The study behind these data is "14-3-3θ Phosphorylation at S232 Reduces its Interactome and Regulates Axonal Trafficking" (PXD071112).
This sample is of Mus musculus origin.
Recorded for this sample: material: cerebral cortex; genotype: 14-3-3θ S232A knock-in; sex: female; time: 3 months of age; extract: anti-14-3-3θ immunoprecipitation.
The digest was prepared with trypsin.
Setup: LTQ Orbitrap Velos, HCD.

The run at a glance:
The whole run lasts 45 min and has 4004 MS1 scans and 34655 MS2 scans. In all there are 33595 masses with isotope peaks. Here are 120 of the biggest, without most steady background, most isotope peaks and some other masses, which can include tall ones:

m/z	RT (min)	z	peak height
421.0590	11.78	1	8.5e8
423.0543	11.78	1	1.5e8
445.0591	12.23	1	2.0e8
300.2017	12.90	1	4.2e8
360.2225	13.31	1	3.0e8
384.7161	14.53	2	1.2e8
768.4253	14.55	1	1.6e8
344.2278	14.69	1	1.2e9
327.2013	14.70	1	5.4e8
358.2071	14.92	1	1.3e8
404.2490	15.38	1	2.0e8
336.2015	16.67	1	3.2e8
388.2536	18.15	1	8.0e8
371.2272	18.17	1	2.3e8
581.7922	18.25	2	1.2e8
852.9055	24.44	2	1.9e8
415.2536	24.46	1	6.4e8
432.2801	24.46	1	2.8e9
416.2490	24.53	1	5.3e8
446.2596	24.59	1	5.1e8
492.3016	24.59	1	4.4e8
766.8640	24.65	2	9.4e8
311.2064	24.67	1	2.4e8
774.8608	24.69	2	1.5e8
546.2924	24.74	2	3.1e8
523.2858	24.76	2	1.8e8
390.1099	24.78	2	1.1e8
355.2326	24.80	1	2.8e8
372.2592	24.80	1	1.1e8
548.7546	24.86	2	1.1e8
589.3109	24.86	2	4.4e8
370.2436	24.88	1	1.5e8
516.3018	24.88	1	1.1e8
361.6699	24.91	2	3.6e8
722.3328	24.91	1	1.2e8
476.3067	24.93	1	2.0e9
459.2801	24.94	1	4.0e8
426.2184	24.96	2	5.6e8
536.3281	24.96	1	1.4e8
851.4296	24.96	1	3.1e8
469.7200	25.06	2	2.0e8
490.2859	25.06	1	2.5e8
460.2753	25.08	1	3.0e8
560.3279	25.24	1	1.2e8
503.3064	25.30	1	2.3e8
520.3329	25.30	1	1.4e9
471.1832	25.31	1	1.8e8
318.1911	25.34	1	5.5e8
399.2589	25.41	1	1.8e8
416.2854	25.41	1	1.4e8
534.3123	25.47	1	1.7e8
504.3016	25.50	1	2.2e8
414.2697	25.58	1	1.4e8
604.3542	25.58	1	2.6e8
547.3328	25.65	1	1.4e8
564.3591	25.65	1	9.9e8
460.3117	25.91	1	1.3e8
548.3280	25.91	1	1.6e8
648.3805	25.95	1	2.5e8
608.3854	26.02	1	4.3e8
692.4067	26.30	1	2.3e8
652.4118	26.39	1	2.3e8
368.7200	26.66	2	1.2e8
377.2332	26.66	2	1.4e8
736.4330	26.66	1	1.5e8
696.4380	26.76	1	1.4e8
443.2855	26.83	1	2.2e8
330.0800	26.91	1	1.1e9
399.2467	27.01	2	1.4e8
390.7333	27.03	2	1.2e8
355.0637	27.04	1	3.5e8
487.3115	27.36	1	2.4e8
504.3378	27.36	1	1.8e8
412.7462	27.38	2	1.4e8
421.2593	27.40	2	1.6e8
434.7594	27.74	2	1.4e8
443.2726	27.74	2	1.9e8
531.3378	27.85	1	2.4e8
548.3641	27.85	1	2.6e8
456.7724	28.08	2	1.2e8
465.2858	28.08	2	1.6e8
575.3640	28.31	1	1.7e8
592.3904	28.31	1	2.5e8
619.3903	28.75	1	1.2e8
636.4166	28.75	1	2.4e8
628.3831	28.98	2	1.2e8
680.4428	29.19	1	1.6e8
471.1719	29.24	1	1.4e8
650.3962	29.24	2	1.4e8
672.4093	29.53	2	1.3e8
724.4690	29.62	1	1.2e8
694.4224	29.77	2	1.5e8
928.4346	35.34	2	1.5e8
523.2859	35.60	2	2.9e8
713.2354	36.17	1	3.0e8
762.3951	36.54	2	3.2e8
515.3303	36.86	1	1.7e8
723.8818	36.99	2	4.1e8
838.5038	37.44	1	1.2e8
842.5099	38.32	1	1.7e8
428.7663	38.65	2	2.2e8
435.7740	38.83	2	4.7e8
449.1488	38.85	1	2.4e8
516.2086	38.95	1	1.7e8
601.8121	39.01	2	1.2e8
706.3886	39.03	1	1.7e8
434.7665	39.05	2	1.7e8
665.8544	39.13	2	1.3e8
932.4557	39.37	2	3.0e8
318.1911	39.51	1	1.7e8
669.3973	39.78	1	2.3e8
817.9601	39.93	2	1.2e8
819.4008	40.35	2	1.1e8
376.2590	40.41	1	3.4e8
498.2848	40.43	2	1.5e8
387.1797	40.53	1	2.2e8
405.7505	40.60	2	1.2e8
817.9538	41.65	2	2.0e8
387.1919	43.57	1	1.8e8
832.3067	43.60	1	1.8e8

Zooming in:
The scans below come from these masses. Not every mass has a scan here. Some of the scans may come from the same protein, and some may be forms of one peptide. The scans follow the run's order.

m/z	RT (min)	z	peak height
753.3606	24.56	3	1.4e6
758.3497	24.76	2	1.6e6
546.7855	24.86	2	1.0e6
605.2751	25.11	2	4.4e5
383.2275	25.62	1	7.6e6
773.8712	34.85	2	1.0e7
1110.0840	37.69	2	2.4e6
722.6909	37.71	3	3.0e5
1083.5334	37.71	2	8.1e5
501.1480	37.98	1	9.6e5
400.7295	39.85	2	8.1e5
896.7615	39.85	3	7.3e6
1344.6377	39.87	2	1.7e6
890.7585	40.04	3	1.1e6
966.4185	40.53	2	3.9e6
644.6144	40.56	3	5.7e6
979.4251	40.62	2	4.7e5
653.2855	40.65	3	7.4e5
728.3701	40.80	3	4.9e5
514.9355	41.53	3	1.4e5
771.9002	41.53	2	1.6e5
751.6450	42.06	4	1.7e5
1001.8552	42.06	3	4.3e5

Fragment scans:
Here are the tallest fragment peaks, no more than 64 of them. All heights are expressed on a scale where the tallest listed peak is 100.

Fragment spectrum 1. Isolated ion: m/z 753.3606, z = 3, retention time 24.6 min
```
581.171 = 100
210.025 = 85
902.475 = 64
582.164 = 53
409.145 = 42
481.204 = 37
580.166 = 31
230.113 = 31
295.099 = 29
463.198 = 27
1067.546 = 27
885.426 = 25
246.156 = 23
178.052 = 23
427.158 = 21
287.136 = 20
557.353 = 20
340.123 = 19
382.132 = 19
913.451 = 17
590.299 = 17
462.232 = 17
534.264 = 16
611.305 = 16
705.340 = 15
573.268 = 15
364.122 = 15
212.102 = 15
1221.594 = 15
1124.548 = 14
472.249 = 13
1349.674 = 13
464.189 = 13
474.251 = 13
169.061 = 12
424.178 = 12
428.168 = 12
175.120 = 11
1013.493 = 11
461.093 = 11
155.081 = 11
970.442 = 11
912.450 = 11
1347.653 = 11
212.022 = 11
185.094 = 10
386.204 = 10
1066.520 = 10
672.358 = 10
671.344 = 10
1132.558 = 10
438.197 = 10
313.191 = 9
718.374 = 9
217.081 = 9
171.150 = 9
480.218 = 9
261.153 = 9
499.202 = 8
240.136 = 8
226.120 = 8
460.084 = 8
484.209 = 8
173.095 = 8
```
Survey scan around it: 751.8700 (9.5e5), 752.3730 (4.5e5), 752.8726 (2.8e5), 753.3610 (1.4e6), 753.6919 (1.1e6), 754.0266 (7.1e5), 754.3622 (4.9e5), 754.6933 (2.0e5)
Assignments:
261.153 y2
462.232 y4
590.299 y5
718.374 y6
902.475 y8
1347.653 y12
169.061 b2
340.123 b4
427.158 b5
573.268 y5-NH3
287.136 y5-NH3^2
885.426 y8-NH3
1013.493 y9-NH3
409.145 b5-H2O
386.204 internal-VTQG
Match: AD[Dehydrated]GNSVTQGVDTTQPSKQSNNK
Chance of being right: 40%
Also possible: none in contention

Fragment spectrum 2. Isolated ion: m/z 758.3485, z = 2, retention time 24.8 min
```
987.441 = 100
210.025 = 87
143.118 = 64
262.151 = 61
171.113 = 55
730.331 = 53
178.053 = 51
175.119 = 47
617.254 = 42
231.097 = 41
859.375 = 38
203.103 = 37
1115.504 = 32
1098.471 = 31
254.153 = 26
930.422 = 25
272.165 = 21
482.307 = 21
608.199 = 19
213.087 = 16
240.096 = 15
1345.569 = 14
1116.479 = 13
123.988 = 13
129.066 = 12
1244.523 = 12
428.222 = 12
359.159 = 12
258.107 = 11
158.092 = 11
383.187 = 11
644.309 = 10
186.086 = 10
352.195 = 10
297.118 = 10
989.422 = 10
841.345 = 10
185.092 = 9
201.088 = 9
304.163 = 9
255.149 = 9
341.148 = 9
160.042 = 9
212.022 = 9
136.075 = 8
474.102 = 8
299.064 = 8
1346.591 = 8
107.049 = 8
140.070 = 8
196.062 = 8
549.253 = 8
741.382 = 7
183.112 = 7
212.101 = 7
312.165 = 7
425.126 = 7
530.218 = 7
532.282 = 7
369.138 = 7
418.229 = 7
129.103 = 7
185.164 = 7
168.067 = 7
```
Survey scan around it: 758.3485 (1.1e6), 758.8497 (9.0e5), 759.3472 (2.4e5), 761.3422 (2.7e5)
Assignments:
175.119 y1
304.163 y2
530.218 y4
617.254 y5
730.331 y6
859.375 y7
930.422 y8
987.441 y9
1115.504 y10
1244.523 y11
1345.569 y12
171.113 b2
272.165 b3
158.092 y1-NH3
1098.471 y10-NH3
549.253 y10-H2O^2
254.153 b3-H2O
383.187 b4-H2O
143.118 a2
129.066 internal-GA
186.086 internal-QG
201.088 internal-AE
203.103 internal-TE-CO
213.087 internal-TE-H2O
231.097 internal-TE
240.096 internal-EQ-H2O
258.107 internal-EQ
341.148 internal-TEQ-H2O
359.159 internal-TEQ
Match: AVTEQGAELSN[Ammonia-loss]EER
Chance of being right: 70%
Also possible: none in contention
From: 14-3-3 protein theta (Ywhaq, P68254), if the peptide is right

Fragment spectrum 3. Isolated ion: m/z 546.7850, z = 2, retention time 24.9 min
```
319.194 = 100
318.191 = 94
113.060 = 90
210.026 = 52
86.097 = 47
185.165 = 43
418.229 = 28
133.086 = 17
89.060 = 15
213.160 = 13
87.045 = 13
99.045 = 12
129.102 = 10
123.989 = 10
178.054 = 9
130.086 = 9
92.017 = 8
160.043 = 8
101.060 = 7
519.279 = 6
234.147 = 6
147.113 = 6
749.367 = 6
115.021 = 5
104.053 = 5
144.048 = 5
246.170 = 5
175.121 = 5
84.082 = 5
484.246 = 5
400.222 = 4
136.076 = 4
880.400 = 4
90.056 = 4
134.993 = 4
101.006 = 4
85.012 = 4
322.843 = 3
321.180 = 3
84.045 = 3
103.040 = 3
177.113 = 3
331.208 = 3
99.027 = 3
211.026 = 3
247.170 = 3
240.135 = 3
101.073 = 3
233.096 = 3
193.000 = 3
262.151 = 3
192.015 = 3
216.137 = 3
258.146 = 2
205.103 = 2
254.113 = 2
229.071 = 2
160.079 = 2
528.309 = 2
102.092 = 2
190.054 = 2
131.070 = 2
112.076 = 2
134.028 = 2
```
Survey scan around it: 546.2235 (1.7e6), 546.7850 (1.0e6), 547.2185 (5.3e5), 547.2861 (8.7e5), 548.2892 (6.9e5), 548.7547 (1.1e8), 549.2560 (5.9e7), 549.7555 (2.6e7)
Assignments:
147.113 y1
234.147 y2
321.180 y3
418.229 y4
519.279 y5
749.367 y7
880.400 y8
213.160 b2
129.102 y1-H2O
130.086 y1-NH3
216.137 y2-H2O
400.222 y4-H2O
185.165 a2
84.082 immonium K-NH3
86.097 immonium L/I
104.053 immonium M
Match: IVMTQ[Deamidated]TPSSK
Chance of being right: 90%
Also possible: none in contention

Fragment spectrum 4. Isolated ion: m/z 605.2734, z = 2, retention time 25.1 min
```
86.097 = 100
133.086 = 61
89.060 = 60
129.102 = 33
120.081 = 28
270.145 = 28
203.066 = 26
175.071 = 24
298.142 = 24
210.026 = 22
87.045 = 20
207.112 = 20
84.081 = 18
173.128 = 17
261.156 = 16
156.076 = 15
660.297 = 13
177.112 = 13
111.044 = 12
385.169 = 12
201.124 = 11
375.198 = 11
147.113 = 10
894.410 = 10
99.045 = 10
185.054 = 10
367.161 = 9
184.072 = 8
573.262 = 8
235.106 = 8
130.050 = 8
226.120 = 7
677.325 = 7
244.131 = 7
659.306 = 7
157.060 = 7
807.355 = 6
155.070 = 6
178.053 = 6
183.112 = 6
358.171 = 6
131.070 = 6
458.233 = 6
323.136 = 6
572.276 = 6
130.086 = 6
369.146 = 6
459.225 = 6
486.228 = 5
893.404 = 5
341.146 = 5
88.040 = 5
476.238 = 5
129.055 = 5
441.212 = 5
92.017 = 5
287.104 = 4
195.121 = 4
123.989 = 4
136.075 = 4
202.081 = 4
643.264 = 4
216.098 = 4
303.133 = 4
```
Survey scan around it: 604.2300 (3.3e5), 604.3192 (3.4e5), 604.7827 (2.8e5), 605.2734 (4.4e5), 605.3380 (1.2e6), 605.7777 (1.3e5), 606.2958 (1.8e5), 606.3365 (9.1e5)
Assignments:
147.113 y1
261.156 y2
358.171 y3
459.225 y4
573.262 y5
660.297 y6
807.355 y7
894.410 y8
203.066 b2
129.102 y1-H2O
130.086 y1-NH3
244.131 y2-NH3
341.146 y3-NH3
441.212 y4-H2O
643.264 y6-NH3
185.054 b2-H2O
298.142 b3-H2O
385.169 b4-H2O
88.040 a1
175.071 a2
84.081 immonium K-NH3
86.097 immonium L/I
120.081 immonium F
Match: DSLSFSNTN[Ammonia-loss]NK
Chance of being right: 35%
Also possible: DSLSFSN[Ammonia-loss]TNNK 30%; DSLSFSNTNN[Ammonia-loss]K 5%
The fragments leave the site open.
From: Complement C1q subcomponent subunit A (C1qa, P98086), if the peptide is right

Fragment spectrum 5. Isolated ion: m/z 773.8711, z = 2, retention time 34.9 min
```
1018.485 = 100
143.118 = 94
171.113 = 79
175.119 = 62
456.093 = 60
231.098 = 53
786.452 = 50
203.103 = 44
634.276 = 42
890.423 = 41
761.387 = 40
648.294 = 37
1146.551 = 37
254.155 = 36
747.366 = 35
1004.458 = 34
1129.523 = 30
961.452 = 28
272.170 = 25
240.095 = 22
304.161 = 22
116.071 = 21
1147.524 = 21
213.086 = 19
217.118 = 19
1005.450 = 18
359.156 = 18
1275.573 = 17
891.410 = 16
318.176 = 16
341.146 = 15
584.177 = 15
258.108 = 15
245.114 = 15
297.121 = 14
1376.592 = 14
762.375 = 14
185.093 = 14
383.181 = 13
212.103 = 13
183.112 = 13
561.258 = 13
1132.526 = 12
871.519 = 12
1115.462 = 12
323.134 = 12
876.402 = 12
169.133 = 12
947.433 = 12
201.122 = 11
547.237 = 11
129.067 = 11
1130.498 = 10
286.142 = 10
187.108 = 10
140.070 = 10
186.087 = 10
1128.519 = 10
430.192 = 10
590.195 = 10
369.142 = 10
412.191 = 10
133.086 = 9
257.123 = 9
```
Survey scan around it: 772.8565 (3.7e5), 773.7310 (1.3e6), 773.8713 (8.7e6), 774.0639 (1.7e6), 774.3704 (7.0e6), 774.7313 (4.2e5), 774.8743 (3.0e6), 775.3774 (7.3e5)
Assignments:
175.119 y1
304.161 y2
561.258 y4
648.294 y5
761.387 y6
890.423 y7
961.452 y8
1018.485 y9
1146.551 y10
1275.573 y11
171.113 b2
430.192 y3-NH3
1128.519 y10-H2O
1129.523 y10-NH3
143.118 a2
129.067 internal-GA
183.112 internal-VT-H2O
186.087 internal-QG
201.122 internal-VT
203.103 internal-TE-CO
213.086 internal-TE-H2O
231.098 internal-TE
257.123 internal-QGA
258.108 internal-EQ
341.146 internal-TEQ-H2O
359.156 internal-TEQ
Match: AVTEQGAELSNE[Methyl]ER
Chance of being right: 40%
Also possible: AVTEQGAELSNEE[Methyl]R 35%; AVTEQGAE[Methyl]LSNEER 15%
The fragments leave the site open.
From: 14-3-3 protein theta (Ywhaq, P68254)

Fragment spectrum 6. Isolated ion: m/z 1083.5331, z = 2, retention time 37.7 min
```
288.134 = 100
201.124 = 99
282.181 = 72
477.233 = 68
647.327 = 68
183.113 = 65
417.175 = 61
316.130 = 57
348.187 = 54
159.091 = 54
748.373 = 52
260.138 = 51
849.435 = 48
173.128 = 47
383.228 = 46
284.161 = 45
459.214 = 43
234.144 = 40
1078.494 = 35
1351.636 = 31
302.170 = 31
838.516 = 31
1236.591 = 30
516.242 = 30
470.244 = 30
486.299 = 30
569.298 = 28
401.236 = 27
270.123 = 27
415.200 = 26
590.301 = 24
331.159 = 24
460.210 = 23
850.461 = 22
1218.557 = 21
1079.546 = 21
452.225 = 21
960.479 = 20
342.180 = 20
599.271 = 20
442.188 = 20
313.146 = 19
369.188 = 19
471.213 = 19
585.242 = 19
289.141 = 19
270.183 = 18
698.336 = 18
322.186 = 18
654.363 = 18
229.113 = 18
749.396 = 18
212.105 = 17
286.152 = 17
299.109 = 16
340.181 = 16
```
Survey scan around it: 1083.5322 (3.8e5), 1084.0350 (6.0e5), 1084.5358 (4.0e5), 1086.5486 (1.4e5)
Assignments:
234.144 y2
348.187 y3
477.233 y4
647.327 y6
748.373 y7
849.435 y8
590.301 y11^2
1236.591 y12
1351.636 y13
201.124 b2
401.236 b4
331.159 y3-NH3
459.214 y4-H2O
460.210 y4-NH3
960.479 y9-NH3
183.113 b2-H2O
282.181 b3-H2O
383.228 b4-H2O
569.298 b5-H2O
173.128 a2
260.138 internal-TW-CO
270.123 internal-TW-H2O
284.161 internal-TVT-H2O
288.134 internal-TW
302.170 internal-TVT
316.130 internal-WE
417.175 internal-TWE
516.242 internal-VTWE
159.091 immonium W
Match: VTVTWEVDGTTQTTGIENSK
Chance of being right: 99%
Also possible: none in contention

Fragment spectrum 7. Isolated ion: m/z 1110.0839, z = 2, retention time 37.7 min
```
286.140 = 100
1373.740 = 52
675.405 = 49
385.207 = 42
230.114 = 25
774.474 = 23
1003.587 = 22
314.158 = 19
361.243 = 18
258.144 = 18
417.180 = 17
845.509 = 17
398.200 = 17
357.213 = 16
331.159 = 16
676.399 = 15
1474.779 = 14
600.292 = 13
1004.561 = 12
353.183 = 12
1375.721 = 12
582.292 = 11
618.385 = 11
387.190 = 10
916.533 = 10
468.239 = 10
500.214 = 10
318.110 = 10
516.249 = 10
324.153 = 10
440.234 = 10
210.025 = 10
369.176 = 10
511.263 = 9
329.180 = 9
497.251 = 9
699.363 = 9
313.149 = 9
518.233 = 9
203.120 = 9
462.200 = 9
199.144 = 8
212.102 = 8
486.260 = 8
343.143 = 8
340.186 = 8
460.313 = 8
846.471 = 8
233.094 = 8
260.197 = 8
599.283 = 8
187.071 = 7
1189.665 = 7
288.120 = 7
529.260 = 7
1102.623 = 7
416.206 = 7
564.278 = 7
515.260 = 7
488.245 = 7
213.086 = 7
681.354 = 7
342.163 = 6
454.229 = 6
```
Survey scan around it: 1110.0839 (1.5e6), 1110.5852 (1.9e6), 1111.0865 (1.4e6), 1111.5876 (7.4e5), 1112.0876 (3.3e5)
Assignments:
260.197 y2
361.243 y3
460.313 y4
618.385 y6
675.405 y7
774.474 y8
845.509 y9
916.533 y10
1003.587 y11
1189.665 y13
187.071 b2
286.140 b3
385.207 b4
516.249 b5
599.283 b6-H2O
258.144 a3
357.213 a4
199.144 internal-VV
212.102 internal-TQ-H2O
230.114 internal-TQ
233.094 internal-MT
313.149 internal-TQT-H2O
329.180 internal-VSAA
331.159 internal-TQT
462.200 internal-MTQT
529.260 internal-PSSVSA
Match: ADVVMTQTPSSVSAAVGGTVTIK
Chance of being right: 75%
Also possible: none in contention

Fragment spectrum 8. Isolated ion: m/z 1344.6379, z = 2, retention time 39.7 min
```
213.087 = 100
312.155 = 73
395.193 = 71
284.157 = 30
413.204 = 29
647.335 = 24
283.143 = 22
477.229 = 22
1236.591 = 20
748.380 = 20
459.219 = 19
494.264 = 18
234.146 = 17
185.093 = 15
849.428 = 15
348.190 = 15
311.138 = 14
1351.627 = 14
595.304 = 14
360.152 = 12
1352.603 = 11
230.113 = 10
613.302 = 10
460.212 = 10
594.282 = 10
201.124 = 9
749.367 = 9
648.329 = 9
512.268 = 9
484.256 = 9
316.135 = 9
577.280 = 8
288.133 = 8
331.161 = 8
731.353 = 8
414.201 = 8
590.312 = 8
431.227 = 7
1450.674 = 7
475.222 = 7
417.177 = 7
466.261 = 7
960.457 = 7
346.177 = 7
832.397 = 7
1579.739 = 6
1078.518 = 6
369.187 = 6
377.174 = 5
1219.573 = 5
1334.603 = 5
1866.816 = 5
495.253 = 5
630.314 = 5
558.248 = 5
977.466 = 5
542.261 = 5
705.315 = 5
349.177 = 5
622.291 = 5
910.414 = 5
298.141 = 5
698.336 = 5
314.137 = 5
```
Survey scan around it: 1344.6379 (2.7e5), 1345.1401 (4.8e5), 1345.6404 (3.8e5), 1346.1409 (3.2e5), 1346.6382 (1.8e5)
Compared with scan 6, this peptide measures about 522.21 Da heavier. The peaks in common include that scan's y2, y3, y4, y6, y7, y8 and y13.
Assignments:
234.146 y2
348.190 y3
477.229 y4
590.312 y5
647.335 y6
748.380 y7
849.428 y8
1351.627 y13
1579.739 y15
311.138 b2
622.291 b5
331.161 y3-NH3
459.219 y4-H2O
731.353 y7-NH3
832.397 y8-NH3
960.457 y9-NH3
1219.573 y12-NH3
1334.603 y13-NH3
705.315 b6-H2O
283.143 a2
312.155 internal-PDV
360.152 internal-FPD
413.204 internal-PDVT
417.177 internal-TWE
512.268 internal-PDVTV
Match: YFPDVTVTWEVDGTTQTTGIENSK
Chance of being right: 99%
Also possible: none in contention

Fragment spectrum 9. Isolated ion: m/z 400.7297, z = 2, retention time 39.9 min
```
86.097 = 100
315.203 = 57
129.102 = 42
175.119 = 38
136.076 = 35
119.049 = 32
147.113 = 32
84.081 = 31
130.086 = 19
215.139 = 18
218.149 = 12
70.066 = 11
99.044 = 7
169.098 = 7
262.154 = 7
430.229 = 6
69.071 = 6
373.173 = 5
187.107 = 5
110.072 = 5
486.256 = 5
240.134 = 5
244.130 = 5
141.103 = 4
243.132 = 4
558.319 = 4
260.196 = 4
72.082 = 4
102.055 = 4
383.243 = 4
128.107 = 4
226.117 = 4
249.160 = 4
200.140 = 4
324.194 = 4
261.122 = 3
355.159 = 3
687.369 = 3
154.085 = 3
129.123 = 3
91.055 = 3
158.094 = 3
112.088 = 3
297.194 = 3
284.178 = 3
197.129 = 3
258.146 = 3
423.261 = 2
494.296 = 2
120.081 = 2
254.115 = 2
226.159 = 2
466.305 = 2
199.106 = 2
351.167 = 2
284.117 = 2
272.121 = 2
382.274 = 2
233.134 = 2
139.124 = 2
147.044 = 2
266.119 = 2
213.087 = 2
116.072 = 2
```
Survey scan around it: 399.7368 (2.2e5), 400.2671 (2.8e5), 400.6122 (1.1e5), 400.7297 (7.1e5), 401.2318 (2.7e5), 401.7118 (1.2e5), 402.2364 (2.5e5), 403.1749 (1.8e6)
Assignments:
147.113 y1
218.149 y2
315.203 y3
430.229 y4
558.319 y5
687.369 y6
243.132 b2
486.256 b4
129.102 y1-H2O
130.086 y1-NH3
200.140 y2-H2O
297.194 y3-H2O
215.139 a2
141.103 internal-PA-CO
169.098 internal-PA
213.087 internal-DP
240.134 internal-EK-H2O
244.130 internal-KD
258.146 internal-EK
355.159 internal-EKD-H2O
373.173 internal-EKD
70.066 immonium P
84.081 immonium K-NH3
86.097 immonium L/I
102.055 immonium E
Match: IEKDPAK
Chance of being right: 99%
Also possible: none in contention
From: Complement C1q subcomponent subunit A (C1qa, P98086)

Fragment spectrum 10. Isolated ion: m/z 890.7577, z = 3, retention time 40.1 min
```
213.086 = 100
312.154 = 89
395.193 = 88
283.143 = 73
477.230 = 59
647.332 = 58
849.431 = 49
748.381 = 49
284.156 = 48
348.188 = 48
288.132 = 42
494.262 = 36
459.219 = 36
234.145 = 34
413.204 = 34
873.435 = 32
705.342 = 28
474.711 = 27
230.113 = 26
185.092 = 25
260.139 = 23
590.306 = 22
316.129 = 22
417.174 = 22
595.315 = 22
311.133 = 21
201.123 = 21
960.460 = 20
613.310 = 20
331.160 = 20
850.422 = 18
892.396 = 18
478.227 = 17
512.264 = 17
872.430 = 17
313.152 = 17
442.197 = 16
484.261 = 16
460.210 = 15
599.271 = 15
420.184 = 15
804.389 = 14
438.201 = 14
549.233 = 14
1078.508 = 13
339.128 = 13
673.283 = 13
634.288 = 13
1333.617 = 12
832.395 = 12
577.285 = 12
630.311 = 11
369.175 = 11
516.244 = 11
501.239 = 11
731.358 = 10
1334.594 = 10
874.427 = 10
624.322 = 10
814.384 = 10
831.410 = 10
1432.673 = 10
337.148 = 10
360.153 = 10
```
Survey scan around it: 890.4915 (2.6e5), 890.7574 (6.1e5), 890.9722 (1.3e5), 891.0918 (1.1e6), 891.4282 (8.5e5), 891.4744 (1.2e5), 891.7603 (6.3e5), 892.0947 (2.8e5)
Assignments:
234.145 y2
348.188 y3
477.230 y4
590.306 y5
647.332 y6
748.381 y7
849.431 y8
1333.617 y13
1432.673 y14
311.133 b2
331.160 y3-NH3
459.219 y4-H2O
460.210 y4-NH3
230.113 y4-H2O^2
630.311 y6-NH3
731.358 y7-NH3
831.410 y8-H2O
832.395 y8-NH3
960.460 y9-NH3
804.389 b7-H2O
283.143 a2
312.154 internal-PDV
360.153 internal-FPD
413.204 internal-PDVT
417.174 internal-TWE
516.244 internal-VTWE
Match: YFPDVTVTWEVD[Dehydrated]GTTQTTGIENSK
Chance of being right: 25%
Also possible: none in contention

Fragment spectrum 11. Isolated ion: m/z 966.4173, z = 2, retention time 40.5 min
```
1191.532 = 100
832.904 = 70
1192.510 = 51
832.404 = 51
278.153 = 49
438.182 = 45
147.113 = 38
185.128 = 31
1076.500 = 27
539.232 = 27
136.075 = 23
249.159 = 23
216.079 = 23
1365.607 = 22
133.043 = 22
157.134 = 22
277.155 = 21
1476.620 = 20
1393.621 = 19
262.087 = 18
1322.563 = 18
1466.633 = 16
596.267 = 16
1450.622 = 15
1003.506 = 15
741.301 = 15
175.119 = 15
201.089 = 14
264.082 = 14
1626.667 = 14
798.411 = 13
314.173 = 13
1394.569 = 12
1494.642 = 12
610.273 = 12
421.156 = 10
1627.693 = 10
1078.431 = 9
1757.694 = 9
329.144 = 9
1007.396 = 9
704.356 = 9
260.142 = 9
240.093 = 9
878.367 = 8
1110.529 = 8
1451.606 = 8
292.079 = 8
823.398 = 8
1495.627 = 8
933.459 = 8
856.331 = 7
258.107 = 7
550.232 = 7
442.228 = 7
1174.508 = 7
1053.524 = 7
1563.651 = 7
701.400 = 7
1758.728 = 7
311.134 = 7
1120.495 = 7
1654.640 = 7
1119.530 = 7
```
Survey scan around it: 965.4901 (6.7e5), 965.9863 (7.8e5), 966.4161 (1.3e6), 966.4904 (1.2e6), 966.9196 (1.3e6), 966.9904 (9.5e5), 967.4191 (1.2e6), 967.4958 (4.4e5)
Assignments:
147.113 y1
278.153 y2
438.182 y3
539.232 y4
610.273 y5
741.301 y6
856.331 y7
185.128 b2
314.173 b3
442.228 b4
798.411 b7
1076.500 b9
1191.532 b10
596.267 b10^2
1322.563 b11
1393.621 b12
1494.642 b13
260.142 y2-H2O
421.156 y3-NH3
1174.508 b10-NH3
1476.620 b13-H2O
157.134 a2
1365.607 a12
201.089 internal-AE
258.107 internal-EQ
262.087 internal-TC[Carbamidomethyl]
264.082 internal-C[Carbamidomethyl]M-CO
292.079 internal-C[Carbamidomethyl]M
311.134 internal-AEQ-H2O
329.144 internal-AEQ
133.043 immonium C(cam)
136.075 immonium Y
Match: LAEQAERYDDMATC[Carbamidomethyl]MK
Chance of being right: 99%
Also possible: none in contention
From: 14-3-3 protein theta (Ywhaq, P68254)

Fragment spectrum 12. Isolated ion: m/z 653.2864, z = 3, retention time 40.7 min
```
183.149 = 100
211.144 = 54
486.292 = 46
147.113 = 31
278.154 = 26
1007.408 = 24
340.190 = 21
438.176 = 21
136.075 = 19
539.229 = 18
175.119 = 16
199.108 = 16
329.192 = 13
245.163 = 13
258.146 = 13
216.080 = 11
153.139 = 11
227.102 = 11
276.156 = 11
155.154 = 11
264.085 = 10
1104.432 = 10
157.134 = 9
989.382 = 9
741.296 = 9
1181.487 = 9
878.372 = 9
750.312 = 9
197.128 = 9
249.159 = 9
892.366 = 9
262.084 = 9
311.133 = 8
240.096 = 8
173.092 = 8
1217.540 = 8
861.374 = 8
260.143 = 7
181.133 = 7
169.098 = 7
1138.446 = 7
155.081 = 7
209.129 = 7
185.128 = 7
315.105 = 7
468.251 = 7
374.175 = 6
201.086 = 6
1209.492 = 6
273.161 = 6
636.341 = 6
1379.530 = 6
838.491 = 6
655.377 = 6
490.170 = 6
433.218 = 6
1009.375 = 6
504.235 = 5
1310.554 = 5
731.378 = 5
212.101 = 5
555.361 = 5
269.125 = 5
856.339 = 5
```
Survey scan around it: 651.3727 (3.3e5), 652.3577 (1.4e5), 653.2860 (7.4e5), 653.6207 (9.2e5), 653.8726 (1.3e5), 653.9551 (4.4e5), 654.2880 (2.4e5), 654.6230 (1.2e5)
Compared with scan 11, the neutral mass is about 26.02 Da heavier. Recurring here: that scan's y1, y2, y3, y4, y6 and y7. Moved by the same mass: that scan's b2 to 211.144, b3 to 340.190, b4 to 468.251, b10 to 1217.540.
Assignments:
147.113 y1
278.154 y2
438.176 y3
539.229 y4
741.296 y6
856.339 y7
211.144 b2
340.190 b3
468.251 b4
1217.540 b10
260.143 y2-H2O
183.149 a2
136.075 immonium Y
Match: [Delta:H(2)C(2)]-LAEQAERYDDMATC[Carbamidomethyl]MK
Chance of being right: 85%
Also possible: none in contention
From: 14-3-3 protein theta (Ywhaq, P68254)

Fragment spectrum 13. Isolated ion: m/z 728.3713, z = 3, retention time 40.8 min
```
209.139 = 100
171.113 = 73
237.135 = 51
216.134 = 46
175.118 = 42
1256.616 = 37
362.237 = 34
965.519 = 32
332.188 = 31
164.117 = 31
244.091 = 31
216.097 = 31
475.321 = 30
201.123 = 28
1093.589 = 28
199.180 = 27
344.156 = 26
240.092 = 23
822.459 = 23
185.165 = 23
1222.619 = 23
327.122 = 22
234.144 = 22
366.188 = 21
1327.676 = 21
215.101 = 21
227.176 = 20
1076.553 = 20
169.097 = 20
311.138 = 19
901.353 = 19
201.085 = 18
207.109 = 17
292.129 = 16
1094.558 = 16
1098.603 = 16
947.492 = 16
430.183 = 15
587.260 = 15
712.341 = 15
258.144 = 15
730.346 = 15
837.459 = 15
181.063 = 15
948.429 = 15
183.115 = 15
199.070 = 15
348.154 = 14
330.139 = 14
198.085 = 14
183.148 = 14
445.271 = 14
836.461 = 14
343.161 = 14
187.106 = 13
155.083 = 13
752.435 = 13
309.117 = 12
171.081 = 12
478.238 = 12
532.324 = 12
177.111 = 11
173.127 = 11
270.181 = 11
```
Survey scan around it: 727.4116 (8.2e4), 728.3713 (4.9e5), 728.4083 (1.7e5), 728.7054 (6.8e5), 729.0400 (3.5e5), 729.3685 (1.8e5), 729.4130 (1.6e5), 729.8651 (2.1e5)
Assignments:
362.237 y3
475.321 y4
822.459 y7
965.519 y8
1093.589 y9
1327.676 y11
171.113 b2
270.181 b3
1076.553 y9-NH3
Match: GIVDQSQQAYQE[Methyl]AFEISKK
Chance of being right: 35%
Also possible: none in contention
From: 14-3-3 protein zeta/delta (Ywhaz, P63101), if the peptide is right

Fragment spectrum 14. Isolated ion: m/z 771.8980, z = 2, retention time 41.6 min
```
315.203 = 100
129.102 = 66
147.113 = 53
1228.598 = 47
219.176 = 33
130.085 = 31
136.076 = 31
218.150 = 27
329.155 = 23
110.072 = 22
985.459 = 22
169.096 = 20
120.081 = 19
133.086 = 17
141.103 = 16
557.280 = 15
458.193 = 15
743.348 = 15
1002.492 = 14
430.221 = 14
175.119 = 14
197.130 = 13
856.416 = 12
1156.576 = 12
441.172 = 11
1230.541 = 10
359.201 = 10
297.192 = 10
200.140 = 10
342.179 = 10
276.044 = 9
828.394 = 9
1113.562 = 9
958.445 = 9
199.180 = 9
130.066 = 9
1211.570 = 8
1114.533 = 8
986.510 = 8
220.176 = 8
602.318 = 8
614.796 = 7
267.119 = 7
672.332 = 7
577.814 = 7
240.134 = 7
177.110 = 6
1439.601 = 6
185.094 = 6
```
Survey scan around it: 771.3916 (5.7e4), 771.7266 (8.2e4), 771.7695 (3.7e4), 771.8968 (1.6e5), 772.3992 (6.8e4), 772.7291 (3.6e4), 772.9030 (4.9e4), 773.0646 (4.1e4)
Against scan 9, this peptide measures about 742.34 Da heavier. Shared peaks include that scan's y1, y2, y3 and y4. Moved by the same mass: scan 9's b2 to 985.459 (b8 here), b4 to 1228.598 (b10 here).
Assignments:
147.113 y1
218.150 y2
315.203 y3
430.221 y4
986.510 y8
329.155 b3
458.193 b4
743.348 b6
856.416 b7
985.459 b8
1113.562 b9
557.280 b9^2
1228.598 b10
614.796 b10^2
129.102 y1-H2O
130.085 y1-NH3
200.140 y2-H2O
297.192 y3-H2O
441.172 b4-NH3
1211.570 b10-NH3
141.103 internal-PA-CO
169.096 internal-PA
Match: RGDEVWIEKDPAK
Chance of being right: 99%
Also possible: none in contention
From: Complement C1q subcomponent subunit A (C1qa, P98086)

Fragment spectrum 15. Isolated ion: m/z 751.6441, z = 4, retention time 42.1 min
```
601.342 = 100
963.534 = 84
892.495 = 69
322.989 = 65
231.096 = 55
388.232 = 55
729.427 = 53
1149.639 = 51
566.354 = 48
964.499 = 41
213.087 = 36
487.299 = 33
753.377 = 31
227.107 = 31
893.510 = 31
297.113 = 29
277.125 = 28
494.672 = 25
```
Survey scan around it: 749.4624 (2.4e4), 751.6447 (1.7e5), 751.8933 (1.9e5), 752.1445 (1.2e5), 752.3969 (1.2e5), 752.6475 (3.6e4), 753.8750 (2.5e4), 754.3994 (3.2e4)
Assignments:
388.232 y4
487.299 y5
601.342 y6
729.427 y7
892.495 y8
963.534 y9
1149.639 y11
213.087 internal-TE-H2O
231.096 internal-TE
Match: AVTEQGAELSNEERNLLSVAYKNVVGGR
Chance of being right: 90%
Also possible: none in contention
From: 14-3-3 protein theta (Ywhaq, P68254)

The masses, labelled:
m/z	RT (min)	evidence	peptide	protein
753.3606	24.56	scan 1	AD[Dehydrated]GNSVTQGVDTTQPSKQSNNK (only a guess)	-
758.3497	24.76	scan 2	AVTEQGAELSN[Ammonia-loss]EER (uncertain)	Ywhaq, if the peptide is right
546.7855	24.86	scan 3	IVMTQ[Deamidated]TPSSK	-
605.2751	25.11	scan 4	DSLSFSNTN[Ammonia-loss]NK (only a guess)	C1qa, if the peptide is right
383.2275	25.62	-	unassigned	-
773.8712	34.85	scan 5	AVTEQGAELSNE[Methyl]ER (site uncertain)	Ywhaq
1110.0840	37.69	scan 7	ADVVMTQTPSSVSAAVGGTVTIK (uncertain)	-
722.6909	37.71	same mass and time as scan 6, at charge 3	VTVTWEVDGTTQTTGIENSK	-
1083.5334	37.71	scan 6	VTVTWEVDGTTQTTGIENSK	-
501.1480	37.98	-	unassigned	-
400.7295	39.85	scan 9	IEKDPAK	C1qa
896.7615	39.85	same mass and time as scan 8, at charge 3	YFPDVTVTWEVDGTTQTTGIENSK	-
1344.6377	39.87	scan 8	YFPDVTVTWEVDGTTQTTGIENSK	-
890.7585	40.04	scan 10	YFPDVTVTWEVD[Dehydrated]GTTQTTGIENSK (only a guess)	-
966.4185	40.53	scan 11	LAEQAERYDDMATC[Carbamidomethyl]MK	Ywhaq
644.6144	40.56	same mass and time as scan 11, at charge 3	LAEQAERYDDMATC[Carbamidomethyl]MK	Ywhaq
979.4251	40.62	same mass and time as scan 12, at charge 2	[Delta:H(2)C(2)]-LAEQAERYDDMATC[Carbamidomethyl]MK	Ywhaq
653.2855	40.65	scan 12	[Delta:H(2)C(2)]-LAEQAERYDDMATC[Carbamidomethyl]MK	Ywhaq
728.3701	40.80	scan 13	GIVDQSQQAYQE[Methyl]AFEISKK (only a guess)	Ywhaz, if the peptide is right
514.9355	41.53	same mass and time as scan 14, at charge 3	RGDEVWIEKDPAK	C1qa
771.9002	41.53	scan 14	RGDEVWIEKDPAK	C1qa
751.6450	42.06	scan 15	AVTEQGAELSNEERNLLSVAYKNVVGGR	Ywhaq
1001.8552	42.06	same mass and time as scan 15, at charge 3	AVTEQGAELSNEERNLLSVAYKNVVGGR	Ywhaq

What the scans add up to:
- Scans 5, 11, 12 and 15: 3 peptides of 14-3-3 protein theta (Ywhaq, P68254). These scans cover residues 12-55 of its 245 residues. Scan 2 may belong here too.
- Scans 9 and 14: 2 peptides of Complement C1q subcomponent subunit A (C1qa, P98086). These scans cover residues 211-223 of its 245 residues. Scan 4 may belong here too.